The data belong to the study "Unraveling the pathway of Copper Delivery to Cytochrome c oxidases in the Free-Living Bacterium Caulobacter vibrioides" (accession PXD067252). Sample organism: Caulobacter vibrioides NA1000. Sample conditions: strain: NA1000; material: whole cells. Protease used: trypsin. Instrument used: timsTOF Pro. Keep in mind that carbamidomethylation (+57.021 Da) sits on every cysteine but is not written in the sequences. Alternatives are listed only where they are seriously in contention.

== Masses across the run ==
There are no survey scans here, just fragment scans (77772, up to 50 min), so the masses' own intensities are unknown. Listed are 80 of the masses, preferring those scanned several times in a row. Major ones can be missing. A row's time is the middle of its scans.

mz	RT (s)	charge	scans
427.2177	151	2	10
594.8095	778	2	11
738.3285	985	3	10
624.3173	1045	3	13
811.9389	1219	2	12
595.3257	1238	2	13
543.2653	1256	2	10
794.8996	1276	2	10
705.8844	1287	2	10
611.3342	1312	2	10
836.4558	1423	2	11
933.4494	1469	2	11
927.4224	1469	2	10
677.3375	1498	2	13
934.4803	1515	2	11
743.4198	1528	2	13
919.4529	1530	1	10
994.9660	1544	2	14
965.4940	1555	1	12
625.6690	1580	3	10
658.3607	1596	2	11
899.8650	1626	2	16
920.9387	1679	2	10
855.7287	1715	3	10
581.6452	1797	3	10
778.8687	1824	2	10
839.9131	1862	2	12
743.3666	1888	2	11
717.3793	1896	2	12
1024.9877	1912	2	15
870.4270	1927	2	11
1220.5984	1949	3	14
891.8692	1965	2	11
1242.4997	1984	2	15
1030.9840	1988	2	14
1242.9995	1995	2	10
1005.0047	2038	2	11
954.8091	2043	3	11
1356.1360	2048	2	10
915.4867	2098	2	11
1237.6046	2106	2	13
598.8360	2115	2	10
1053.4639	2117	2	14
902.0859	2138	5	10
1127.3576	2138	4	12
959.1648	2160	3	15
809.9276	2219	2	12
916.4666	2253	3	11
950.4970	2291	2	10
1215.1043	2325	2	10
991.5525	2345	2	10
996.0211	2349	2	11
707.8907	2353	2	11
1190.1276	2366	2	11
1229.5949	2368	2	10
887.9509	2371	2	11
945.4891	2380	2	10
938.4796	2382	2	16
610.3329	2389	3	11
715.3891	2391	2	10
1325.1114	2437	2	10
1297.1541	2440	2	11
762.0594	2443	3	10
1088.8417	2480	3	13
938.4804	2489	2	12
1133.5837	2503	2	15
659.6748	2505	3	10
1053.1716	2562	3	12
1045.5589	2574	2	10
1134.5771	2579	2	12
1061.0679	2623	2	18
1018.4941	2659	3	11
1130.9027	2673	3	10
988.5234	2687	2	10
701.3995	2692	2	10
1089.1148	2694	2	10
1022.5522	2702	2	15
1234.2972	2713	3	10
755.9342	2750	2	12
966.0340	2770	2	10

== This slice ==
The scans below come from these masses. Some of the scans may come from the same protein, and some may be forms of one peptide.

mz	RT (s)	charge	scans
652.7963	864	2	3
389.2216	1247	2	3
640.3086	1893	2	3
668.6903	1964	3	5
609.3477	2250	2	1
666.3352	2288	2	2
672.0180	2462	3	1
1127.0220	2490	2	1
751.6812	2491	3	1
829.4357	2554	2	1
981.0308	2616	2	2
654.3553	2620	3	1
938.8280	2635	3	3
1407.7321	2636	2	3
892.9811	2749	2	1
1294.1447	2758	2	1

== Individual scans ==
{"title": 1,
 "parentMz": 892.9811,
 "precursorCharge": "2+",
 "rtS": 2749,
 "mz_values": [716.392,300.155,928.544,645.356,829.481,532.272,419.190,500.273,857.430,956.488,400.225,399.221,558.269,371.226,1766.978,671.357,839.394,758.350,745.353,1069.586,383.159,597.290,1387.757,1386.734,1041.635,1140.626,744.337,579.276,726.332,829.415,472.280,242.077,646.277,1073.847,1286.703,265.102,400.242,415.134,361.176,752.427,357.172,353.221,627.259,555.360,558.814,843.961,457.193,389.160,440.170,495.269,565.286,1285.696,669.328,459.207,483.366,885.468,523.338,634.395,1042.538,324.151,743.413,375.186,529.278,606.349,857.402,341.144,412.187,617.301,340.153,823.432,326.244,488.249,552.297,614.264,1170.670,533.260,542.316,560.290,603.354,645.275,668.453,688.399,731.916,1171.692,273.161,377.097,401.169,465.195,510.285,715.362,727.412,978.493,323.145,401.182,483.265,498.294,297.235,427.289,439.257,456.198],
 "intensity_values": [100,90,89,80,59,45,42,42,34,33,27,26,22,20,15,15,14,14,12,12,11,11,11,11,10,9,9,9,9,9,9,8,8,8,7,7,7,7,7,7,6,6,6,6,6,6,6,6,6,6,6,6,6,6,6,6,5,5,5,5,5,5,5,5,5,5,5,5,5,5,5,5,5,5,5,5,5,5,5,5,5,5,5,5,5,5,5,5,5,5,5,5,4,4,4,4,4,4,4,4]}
Matched peaks: 419.190 y3, 532.272 y4, 645.356 y5, 716.392 y6, 829.481 y7, 928.544 y8, 1041.635 y9, 1170.670 y10, 1285.696 y11, 1386.734 y12, 743.413 y13^2, 300.155 b3, 399.221 b4, 500.273 b5, 744.337 b7, 857.430 b8, 956.488 b9, 1069.586 b10, 1140.626 b11, 401.182 y3-18, 597.290 b6-18, 726.332 b7-18, 371.226 a4, 326.244 internal IVI, 459.207 internal TDEI, 1286.703 y11 M+1
Leading candidate: GELVTDEIVIALIEDR (0.99)

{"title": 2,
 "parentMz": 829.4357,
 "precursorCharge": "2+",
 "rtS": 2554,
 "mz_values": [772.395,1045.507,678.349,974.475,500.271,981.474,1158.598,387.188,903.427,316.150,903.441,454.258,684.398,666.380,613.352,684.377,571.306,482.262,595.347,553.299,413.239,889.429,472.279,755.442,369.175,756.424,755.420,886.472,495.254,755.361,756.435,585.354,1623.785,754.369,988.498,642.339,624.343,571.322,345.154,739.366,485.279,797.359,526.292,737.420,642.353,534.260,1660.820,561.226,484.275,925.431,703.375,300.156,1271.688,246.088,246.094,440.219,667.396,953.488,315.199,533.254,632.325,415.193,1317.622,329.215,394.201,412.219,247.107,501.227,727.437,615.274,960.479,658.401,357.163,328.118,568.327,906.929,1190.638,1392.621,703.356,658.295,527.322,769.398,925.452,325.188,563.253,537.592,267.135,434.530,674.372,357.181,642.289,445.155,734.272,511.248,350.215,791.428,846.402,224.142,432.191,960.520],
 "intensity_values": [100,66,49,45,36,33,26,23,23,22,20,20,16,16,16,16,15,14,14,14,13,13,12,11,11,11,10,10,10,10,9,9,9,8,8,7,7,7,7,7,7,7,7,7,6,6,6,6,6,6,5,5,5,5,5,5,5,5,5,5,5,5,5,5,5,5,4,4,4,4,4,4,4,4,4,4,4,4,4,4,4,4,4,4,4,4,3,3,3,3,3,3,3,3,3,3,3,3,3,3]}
Matched peaks: 772.395 y7, 903.441 y8, 974.475 y9, 1045.507 y10, 1158.598 y11, 1271.688 y12, 316.150 b3, 387.188 b4, 500.271 b5, 613.352 b6, 684.398 b7, 755.420 b8, 886.472 b9, 415.193 y3-17, 755.361 y7-17, 369.175 b4-18, 482.262 b5-18, 595.347 b6-18, 666.380 b7-18, 737.420 b8-18, 472.279 a5, 727.437 a8, 300.156 internal LDA, 413.239 internal LDAL
Leading candidate: SLDALLAAMPSGVQER (0.90)

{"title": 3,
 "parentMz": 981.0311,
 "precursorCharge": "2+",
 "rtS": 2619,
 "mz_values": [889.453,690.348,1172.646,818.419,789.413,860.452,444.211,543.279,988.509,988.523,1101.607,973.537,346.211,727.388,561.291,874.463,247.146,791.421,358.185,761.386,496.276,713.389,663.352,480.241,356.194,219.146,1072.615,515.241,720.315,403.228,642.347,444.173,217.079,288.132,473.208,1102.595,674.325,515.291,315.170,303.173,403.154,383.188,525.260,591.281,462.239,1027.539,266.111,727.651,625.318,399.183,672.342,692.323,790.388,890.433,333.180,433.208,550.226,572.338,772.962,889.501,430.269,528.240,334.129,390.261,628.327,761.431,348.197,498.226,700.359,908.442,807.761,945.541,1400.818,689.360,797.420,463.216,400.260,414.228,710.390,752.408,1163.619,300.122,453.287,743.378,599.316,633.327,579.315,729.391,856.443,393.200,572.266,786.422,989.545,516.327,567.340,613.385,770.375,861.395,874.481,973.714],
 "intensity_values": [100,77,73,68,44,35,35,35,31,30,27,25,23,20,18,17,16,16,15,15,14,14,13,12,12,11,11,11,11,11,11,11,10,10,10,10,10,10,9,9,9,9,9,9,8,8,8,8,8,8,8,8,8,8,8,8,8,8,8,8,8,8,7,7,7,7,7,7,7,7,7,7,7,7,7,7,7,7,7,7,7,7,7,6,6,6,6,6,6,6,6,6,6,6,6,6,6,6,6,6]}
Matched peaks: 403.228 y4, 761.386 y7, 818.419 y8, 889.453 y9, 988.523 y10, 1101.607 y11, 1172.646 y12, 247.146 b2, 346.211 b3, 690.348 b6, 789.413 b7, 860.452 b8, 973.537 b9, 1072.615 b10, 743.378 y7-18, 672.342 b6-18, 219.146 a2, 945.541 a9, 288.132 internal TW, 444.211 internal VTDQ, 463.216 internal FVTD
Leading candidate: VFVTDQVAIVAGATWGQAK (0.99)

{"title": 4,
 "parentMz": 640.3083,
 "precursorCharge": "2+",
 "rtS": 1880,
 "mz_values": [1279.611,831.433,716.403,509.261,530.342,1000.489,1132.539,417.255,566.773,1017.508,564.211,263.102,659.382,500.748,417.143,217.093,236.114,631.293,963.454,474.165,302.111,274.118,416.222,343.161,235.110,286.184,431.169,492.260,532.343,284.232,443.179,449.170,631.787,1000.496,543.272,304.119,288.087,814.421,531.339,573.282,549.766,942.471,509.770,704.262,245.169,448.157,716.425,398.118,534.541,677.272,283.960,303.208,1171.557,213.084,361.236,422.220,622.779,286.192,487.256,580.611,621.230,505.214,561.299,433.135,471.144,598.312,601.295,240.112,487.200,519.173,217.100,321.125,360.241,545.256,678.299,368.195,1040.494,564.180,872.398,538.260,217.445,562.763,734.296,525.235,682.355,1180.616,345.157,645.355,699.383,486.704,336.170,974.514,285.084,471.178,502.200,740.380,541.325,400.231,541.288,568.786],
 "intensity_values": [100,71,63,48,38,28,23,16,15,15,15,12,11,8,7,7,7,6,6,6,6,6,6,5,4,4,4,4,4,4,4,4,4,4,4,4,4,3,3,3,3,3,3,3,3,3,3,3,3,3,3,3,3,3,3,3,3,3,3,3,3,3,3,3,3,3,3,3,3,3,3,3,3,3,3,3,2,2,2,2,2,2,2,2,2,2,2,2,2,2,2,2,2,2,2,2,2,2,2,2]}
Matched peaks: 303.208 y2, 360.241 y3, 417.255 y4, 530.342 y5, 659.382 y6, 716.403 y7, 831.433 y8, 416.222 y8^2, 1017.508 y9, 509.261 y9^2, 1132.539 y10, 566.773 y10^2, 263.102 b2, 564.211 b4, 621.230 b5, 286.184 y2-17, 400.231 y4-17, 699.383 y7-17, 1000.489 y9-17, 500.748 y9-17^2, 431.169 b3-18, 235.110 a2, 631.293 precursor-18^2, 631.787 precursor-17^2, 1279.611 precursor, 274.118 internal DW-28, 302.111 internal DW, 417.143 internal DWD, 474.165 internal DWDG
Leading candidate: FDWDGEIGGKR (0.99)

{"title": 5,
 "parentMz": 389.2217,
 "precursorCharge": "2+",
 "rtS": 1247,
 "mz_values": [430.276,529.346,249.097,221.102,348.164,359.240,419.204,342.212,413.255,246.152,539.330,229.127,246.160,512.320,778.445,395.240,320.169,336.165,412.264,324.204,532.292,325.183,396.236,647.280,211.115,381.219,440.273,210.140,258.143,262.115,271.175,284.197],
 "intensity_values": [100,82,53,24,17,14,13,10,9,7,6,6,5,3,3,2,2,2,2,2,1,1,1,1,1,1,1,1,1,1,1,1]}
Matched peaks: 246.160 y2, 359.240 y3, 430.276 y4, 529.346 y5, 249.097 b2, 348.164 b3, 419.204 b4, 532.292 b5, 229.127 y2-17, 342.212 y3-17, 412.264 y4-18, 413.255 y4-17, 512.320 y5-17, 221.102 a2, 320.169 a3, 284.197 internal VAL
Leading candidate: (pyro)-QHVALAR (0.99)

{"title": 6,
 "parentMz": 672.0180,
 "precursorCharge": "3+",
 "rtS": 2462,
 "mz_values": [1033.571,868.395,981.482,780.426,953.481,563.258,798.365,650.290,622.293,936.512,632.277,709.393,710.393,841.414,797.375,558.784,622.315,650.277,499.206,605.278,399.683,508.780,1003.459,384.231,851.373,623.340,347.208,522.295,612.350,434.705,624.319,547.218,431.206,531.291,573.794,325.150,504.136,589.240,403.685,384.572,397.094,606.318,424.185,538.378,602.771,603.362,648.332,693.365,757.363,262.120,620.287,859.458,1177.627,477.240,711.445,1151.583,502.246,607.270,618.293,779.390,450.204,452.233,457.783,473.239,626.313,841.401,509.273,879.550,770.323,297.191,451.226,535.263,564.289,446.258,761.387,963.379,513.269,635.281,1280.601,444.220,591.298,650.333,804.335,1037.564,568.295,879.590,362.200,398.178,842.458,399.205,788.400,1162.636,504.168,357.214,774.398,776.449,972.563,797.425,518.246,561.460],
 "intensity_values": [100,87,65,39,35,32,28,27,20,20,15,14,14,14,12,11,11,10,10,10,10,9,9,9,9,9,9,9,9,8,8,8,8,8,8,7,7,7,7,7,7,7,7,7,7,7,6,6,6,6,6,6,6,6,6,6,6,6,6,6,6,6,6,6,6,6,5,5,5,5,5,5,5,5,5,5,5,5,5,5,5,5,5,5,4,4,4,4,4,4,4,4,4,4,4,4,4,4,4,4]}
Matched peaks: 709.393 y6, 780.426 y7, 936.512 y9, 1033.571 y10, 563.258 b4, 650.290 b5, 868.395 b7, 434.705 b7^2, 981.482 b8, 357.214 y3-17, 508.780 y10-17^2, 632.277 b5-18, 851.373 b7-17, 535.263 a4, 622.293 a5, 953.481 a8, 262.120 internal FN, 513.269 internal PGVAST
Leading candidate: RDYQSFAIPGVASTFNLK (0.90)

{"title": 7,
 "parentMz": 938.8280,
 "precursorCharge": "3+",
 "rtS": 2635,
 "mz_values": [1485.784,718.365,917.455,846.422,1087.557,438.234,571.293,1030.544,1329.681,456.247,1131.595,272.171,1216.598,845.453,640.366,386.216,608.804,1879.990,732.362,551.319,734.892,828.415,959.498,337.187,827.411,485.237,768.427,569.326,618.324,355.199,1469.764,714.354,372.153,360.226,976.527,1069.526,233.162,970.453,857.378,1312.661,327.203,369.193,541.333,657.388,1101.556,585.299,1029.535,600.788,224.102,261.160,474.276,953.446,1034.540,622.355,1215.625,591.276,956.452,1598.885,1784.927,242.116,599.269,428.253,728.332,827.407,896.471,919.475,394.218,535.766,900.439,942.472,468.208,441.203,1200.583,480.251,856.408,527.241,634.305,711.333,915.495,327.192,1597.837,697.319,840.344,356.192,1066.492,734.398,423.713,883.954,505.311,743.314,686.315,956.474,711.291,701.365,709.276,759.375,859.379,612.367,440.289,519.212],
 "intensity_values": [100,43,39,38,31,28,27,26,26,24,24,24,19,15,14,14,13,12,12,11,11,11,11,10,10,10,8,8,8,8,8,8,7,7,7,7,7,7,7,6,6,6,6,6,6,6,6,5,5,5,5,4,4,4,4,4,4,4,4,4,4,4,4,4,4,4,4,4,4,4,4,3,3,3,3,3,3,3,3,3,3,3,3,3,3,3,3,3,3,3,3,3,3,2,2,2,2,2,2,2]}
Matched peaks: 272.171 y2, 386.216 y3, 571.293 y5, 718.365 y6, 846.422 y7, 423.713 y7^2, 917.455 y8, 1030.544 y9, 1131.595 y10, 1485.784 y14, 1598.885 y15, 261.160 b2, 360.226 b3, 474.276 b4, 618.324 b6, 732.362 b7, 845.453 b8, 959.498 b9, 1087.557 b10, 1216.598 b11, 1329.681 b12, 1784.927 b17, 369.193 y3-17, 900.439 y8-17, 734.398 y14-18^2, 734.892 y14-17^2, 919.475 y17-18^2, 714.354 b7-18, 828.415 b8-17, 942.472 b9-17, 1312.661 b12-17, 1879.990 b18-18, 233.162 a2, 224.102 internal PGS-18, 242.116 internal PGS, 327.203 internal IVN, 355.199 internal IPGS, 356.192 internal INQ, 372.153 internal NQE, 456.247 internal PGSLT, 485.237 internal INQE
Leading candidate: FIVNGSNINQEIPGSLTLAQFNANPR (0.99)

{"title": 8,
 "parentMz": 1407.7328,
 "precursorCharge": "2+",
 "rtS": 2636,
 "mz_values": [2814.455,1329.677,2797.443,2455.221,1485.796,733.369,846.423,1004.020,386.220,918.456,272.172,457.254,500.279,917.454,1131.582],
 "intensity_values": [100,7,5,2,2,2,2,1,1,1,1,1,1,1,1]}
Same neutral mass as scan 7, in a different charge state and at about the same time. Shared peaks include that scan's b12, y2, y3, y7, y8, y10 and y14.
Matched peaks: 272.172 y2, 386.220 y3, 457.254 y4, 846.423 y7, 917.454 y8, 1131.582 y10, 1485.796 y14, 2455.221 y23, 1329.677 b12, 2814.455 precursor, 918.456 y8 M+1
Leading candidate: FIVNGSNINQEIPGSLTLAQFNANPR (0.90)

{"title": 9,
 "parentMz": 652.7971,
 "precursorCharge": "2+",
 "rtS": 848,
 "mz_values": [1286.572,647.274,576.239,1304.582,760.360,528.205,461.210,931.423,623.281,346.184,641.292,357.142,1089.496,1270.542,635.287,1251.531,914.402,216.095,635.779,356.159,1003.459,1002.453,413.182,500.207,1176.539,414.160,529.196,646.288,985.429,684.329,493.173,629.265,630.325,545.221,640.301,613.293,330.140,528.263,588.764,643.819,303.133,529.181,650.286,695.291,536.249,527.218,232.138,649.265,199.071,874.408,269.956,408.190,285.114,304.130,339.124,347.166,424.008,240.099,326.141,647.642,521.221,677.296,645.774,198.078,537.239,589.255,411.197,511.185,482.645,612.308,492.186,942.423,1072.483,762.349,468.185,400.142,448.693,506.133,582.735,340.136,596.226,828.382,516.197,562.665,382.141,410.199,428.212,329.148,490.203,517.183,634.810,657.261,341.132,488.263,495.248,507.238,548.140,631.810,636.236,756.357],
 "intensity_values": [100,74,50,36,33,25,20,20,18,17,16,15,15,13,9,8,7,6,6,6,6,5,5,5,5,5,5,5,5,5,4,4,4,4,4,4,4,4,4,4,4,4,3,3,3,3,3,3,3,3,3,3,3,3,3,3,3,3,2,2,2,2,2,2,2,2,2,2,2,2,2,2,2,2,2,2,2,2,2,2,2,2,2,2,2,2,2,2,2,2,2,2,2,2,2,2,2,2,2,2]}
Matched peaks: 232.138 y2, 346.184 y3, 461.210 y4, 576.239 y5, 647.274 y6, 760.360 y7, 874.408 y8, 931.423 y9, 1002.453 y10, 1089.496 y11, 1176.539 y12, 588.764 y12^2, 216.095 b2, 303.133 b3, 545.221 b6, 629.265 y6-18, 914.402 y9-17, 985.429 y10-17, 1072.483 y11-17, 536.249 y11-18^2, 199.071 b2-17, 285.114 b3-18, 356.159 b4-18, 357.142 b4-17, 413.182 b5-18, 414.160 b5-17, 527.218 b6-18, 528.205 b6-17, 640.301 b7-18, 641.292 b7-17, 1304.582 precursor, 330.140 internal SAGN, 1003.459 y10 M+1
Leading candidate: QSSAGNLAN(deam)DNGR (0.95); QSSAGNLANDN(deam)GR (0.05)
Localization is not certain.

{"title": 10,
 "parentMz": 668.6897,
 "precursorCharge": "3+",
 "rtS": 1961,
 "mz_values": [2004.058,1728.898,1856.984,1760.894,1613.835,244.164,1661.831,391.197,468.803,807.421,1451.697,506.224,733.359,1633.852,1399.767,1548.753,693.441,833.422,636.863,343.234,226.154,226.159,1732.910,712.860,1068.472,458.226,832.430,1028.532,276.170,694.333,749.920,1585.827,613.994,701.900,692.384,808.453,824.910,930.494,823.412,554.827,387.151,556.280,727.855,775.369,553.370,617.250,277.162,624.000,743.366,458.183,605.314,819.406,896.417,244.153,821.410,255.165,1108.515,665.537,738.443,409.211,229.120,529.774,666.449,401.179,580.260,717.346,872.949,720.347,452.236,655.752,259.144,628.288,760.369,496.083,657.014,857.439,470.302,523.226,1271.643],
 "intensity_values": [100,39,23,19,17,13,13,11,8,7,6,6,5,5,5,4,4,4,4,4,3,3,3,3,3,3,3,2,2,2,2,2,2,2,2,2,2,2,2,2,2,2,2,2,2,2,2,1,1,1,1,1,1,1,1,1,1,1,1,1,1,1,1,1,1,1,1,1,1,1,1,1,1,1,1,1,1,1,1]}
Matched peaks: 244.164 y2, 343.234 y3, 553.370 y5, 666.449 y6, 468.803 y8^2, 554.827 y10^2, 1399.767 y12, 749.920 y13^2, 807.421 y14^2, 1728.898 y15, 1856.984 y16, 276.170 b2, 391.197 b3, 506.224 b4, 733.359 b6, 896.417 b7, 1068.472 b9, 1451.697 b12, 1548.753 b13, 1661.831 b14, 1760.894 b15, 226.154 y2-18, 259.144 b2-17, 717.346 b12-18^2, 1732.910 a15, 2004.058 precursor, 458.226 internal KDDV
Leading candidate: FKDDVQYGDNRLPIVPK (0.99)

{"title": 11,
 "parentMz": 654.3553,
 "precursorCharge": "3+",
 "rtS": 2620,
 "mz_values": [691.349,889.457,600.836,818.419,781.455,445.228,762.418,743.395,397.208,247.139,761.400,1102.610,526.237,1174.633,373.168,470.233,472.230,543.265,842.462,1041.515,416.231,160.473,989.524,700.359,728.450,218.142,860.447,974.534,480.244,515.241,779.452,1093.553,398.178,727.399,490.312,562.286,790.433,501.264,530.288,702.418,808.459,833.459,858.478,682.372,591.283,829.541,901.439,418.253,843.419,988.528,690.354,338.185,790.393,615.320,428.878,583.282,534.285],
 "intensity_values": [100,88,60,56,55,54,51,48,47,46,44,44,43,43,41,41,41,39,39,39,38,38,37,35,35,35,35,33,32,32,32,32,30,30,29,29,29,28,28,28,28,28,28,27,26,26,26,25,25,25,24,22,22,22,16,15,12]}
The same neutral mass as scan 3, in a different charge state and at about the same time. The peaks in common include scan 3's b6, b8, y7, y8, y9 and y10.
Matched peaks: 761.400 y7, 818.419 y8, 889.457 y9, 445.228 y9^2, 988.528 y10, 562.286 b5, 690.354 b6, 860.447 b8, 743.395 y7-18, 843.419 b8-17
Leading candidate: VFVTDQVAIVAGATWGQAK (0.90)

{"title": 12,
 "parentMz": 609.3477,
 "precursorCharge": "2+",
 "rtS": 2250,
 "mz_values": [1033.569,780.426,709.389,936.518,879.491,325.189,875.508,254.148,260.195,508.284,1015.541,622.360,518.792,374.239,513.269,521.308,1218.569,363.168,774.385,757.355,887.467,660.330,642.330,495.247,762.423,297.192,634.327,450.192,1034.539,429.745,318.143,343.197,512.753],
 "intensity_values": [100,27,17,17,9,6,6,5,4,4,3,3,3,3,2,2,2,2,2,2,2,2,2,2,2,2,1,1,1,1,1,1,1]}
Against scan 6, this peptide measures about 796.35 Da lighter. The peaks in common include that scan's y6, y7, y9 and y10.
Matched peaks: 260.195 y2, 374.239 y3, 521.308 y4, 622.360 y5, 709.389 y6, 780.426 y7, 879.491 y8, 936.518 y9, 1033.569 y10, 762.423 y7-18, 508.284 y10-18^2, 254.148 internal PGV, 325.189 internal PGVA, 363.168 internal TFN, 513.269 internal PGVAST
Leading candidate: AIPGVASTFNLK (0.99)

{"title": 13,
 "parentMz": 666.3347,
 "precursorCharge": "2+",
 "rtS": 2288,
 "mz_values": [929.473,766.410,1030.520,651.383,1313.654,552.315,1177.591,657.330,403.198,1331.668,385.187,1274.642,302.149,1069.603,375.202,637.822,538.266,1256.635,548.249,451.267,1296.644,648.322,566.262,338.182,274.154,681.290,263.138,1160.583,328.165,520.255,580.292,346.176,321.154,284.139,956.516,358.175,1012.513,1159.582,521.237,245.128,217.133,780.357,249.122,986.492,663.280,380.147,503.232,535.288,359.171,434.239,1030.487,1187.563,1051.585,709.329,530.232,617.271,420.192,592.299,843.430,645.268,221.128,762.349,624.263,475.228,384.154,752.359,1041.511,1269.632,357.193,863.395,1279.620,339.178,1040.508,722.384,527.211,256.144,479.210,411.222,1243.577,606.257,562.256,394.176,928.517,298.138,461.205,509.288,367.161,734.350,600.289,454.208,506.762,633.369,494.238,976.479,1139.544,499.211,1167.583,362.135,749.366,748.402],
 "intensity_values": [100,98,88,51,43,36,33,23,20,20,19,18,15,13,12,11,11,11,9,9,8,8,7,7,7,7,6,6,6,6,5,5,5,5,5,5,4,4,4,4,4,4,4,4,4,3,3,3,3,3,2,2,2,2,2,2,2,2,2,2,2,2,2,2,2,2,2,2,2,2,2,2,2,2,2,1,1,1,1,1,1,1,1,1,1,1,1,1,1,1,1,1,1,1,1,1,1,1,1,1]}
Matched peaks: 338.182 y2, 451.267 y3, 552.315 y4, 651.383 y5, 766.410 y6, 929.473 y7, 1030.520 y8, 1177.591 y9, 1274.642 y10, 637.822 y10^2, 302.149 b3, 403.198 b4, 566.262 b5, 681.290 b6, 780.357 b7, 321.154 y2-17, 434.239 y3-17, 535.288 y4-17, 633.369 y5-18, 748.402 y6-18, 1012.513 y8-18, 506.762 y8-18^2, 1159.582 y9-18, 580.292 y9-18^2, 1256.635 y10-18, 284.139 b3-18, 385.187 b4-18, 548.249 b5-18, 663.280 b6-18, 762.349 b7-18, 863.395 b8-18, 976.479 b9-18, 1139.544 b10-18, 274.154 a3, 375.202 a4, 538.266 a5, 752.359 a7, 657.330 precursor-18^2, 1331.668 precursor, 217.133 internal PF-28, 221.128 internal FT-28, 245.128 internal PF, 249.122 internal FT, 328.165 internal PFT-18, 346.176 internal PFT, 362.135 internal TYD-18, 380.147 internal TYD, 527.211 internal FTYD, 624.263 internal PFTYD
Leading candidate: GPFTYDVTLYR (0.99)

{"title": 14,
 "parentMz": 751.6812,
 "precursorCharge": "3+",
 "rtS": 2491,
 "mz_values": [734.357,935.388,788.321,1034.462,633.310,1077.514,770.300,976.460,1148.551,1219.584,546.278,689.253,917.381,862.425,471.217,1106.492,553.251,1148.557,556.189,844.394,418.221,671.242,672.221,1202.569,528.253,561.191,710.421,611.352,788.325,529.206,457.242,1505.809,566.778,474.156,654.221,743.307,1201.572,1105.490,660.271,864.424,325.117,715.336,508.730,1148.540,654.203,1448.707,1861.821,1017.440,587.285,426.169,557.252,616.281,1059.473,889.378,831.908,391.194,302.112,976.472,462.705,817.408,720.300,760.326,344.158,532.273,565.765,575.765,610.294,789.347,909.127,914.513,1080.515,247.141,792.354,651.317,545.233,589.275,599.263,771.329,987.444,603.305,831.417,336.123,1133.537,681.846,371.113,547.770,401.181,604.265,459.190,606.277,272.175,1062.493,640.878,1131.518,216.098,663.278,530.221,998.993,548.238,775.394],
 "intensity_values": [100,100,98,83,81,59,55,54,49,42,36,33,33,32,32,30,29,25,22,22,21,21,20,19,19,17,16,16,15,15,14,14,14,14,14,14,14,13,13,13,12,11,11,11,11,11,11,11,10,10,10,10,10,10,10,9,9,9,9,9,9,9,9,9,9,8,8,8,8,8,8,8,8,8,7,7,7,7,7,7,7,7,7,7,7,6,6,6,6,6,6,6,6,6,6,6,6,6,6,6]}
Matched peaks: 418.221 y3, 546.278 y4, 633.310 y5, 734.357 y6, 862.425 y7, 976.460 y8, 1077.514 y9, 1148.540 y10, 1219.584 y11, 610.294 y11^2, 216.098 b2, 689.253 b6, 788.321 b7, 935.388 b8, 1034.462 b9, 1105.490 b10, 616.281 y5-17, 1131.518 y10-17, 565.765 y10-18^2, 1201.572 y11-18, 1202.569 y11-17, 651.317 y12-17^2, 1448.707 y13-17, 831.908 y15-17^2, 671.242 b6-18, 672.221 b6-17, 770.300 b7-18, 917.381 b8-18, 1017.440 b9-17, 760.326 a7, 302.112 internal DW, 344.158 internal TNQ, 401.181 internal WDV
Leading candidate: QSGDWDVFVAATNQTSQGWR (0.99)

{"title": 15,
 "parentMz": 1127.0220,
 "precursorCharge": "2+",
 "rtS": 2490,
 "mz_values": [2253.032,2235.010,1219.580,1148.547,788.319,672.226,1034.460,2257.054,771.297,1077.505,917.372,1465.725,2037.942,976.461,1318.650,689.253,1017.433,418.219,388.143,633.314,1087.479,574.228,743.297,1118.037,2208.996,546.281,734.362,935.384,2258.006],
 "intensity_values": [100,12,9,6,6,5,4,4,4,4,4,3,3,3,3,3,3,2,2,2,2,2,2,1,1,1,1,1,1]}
The same neutral mass as scan 14, at another charge and at about the same time. Shared peaks include that scan's y3, y4, y5, y6, y8, y9, y10 and y11.
Matched peaks: 418.219 y3, 546.281 y4, 633.314 y5, 734.362 y6, 976.461 y8, 1077.505 y9, 1148.547 y10, 1219.580 y11, 1318.650 y12, 1465.725 y13, 2037.942 y18, 388.143 b4, 574.228 b5, 689.253 b6, 788.319 b7, 935.384 b8, 1034.460 b9, 672.226 b6-17, 771.297 b7-17, 917.372 b8-18, 1017.433 b9-17, 1087.479 b10-18, 2253.032 precursor
Leading candidate: QSGDWDVFVAATNQTSQGWR (0.99)

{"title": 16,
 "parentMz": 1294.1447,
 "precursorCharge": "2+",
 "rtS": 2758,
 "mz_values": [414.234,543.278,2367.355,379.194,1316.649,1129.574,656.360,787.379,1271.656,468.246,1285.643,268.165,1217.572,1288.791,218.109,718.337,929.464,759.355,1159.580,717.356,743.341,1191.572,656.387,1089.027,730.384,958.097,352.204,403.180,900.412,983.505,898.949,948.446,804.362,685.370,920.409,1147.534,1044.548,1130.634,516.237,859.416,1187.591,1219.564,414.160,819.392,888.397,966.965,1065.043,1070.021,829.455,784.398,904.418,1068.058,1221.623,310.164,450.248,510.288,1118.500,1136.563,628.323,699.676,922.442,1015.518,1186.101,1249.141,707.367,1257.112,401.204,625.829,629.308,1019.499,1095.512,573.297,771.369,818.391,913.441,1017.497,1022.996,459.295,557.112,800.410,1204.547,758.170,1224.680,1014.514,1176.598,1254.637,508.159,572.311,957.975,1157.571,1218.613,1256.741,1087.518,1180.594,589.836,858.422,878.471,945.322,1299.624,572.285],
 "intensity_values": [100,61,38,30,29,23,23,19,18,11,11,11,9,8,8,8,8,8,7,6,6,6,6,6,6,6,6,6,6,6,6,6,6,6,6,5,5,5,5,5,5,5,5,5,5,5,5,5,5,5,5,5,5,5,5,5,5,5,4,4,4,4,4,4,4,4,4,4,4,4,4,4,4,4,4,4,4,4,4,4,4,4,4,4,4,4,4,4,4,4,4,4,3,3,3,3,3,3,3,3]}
Matched peaks: 414.234 y5, 543.278 y6, 656.360 y7, 929.464 y10, 1129.574 y12, 1271.656 y14, 572.285 b5, 629.308 b6, 1017.497 b10, 1217.572 b12, 1316.649 b13, 900.412 b9-18, 1285.643 precursor-17^2, 268.165 internal PVA, 401.204 internal TVEA, 403.180 internal SIDS
Leading candidate: LTELDGMGTVEAVAASIDSALEPVAAG (0.90)

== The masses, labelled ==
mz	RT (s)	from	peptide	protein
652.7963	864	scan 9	QSSAGNLAN(deam)DNGR (site uncertain)	TonB dependent receptor (A0A0H3CDK2)
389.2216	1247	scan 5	(pyro)-QHVALAR	TonB dependent receptor (A0A0H3CDK2)
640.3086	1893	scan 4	FDWDGEIGGKR	TonB dependent receptor (A0A0H3CDK2)
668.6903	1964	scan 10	FKDDVQYGDNRLPIVPK	TonB dependent receptor (A0A0H3CDK2)
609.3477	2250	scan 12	AIPGVASTFNLK	TonB dependent receptor (A0A0H3CDK2)
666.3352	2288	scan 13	GPFTYDVTLYR	TonB dependent receptor (A0A0H3CDK2)
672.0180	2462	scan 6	RDYQSFAIPGVASTFNLK	TonB dependent receptor (A0A0H3CDK2)
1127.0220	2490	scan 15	QSGDWDVFVAATNQTSQGWR	TonB dependent receptor (A0A0H3CDK2)
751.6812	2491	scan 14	QSGDWDVFVAATNQTSQGWR	TonB dependent receptor (A0A0H3CDK2)
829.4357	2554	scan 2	SLDALLAAMPSGVQER	NADH-ubiquinone oxidoreductase (A0A0H3CBZ3)
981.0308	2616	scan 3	VFVTDQVAIVAGATWGQAK	TonB dependent receptor (A0A0H3CDK2)
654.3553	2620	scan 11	VFVTDQVAIVAGATWGQAK	TonB dependent receptor (A0A0H3CDK2)
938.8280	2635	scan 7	FIVNGSNINQEIPGSLTLAQFNANPR	TonB dependent receptor (A0A0H3CDK2)
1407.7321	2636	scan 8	FIVNGSNINQEIPGSLTLAQFNANPR	TonB dependent receptor (A0A0H3CDK2)
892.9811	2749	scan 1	GELVTDEIVIALIEDR	adk
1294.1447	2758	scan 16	LTELDGMGTVEAVAASIDSALEPVAAG	adk

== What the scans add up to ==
- Scans 1 and 16: 2 peptides of Adenylate kinase (adk, B8H4F5). These scans cover residues 56-71 and 165-191 of its 191 residues.
- Scans 3, 4, 5, 6, 7, 8, 9, 10, 11, 12, 13, 14 and 15: 10 peptides of TonB dependent receptor (CCNA_03615, A0A0H3CDK2). These scans cover residues 197-223, 249-287, 340-350, 398-434, 501-511 and 567-583 of its 686 residues.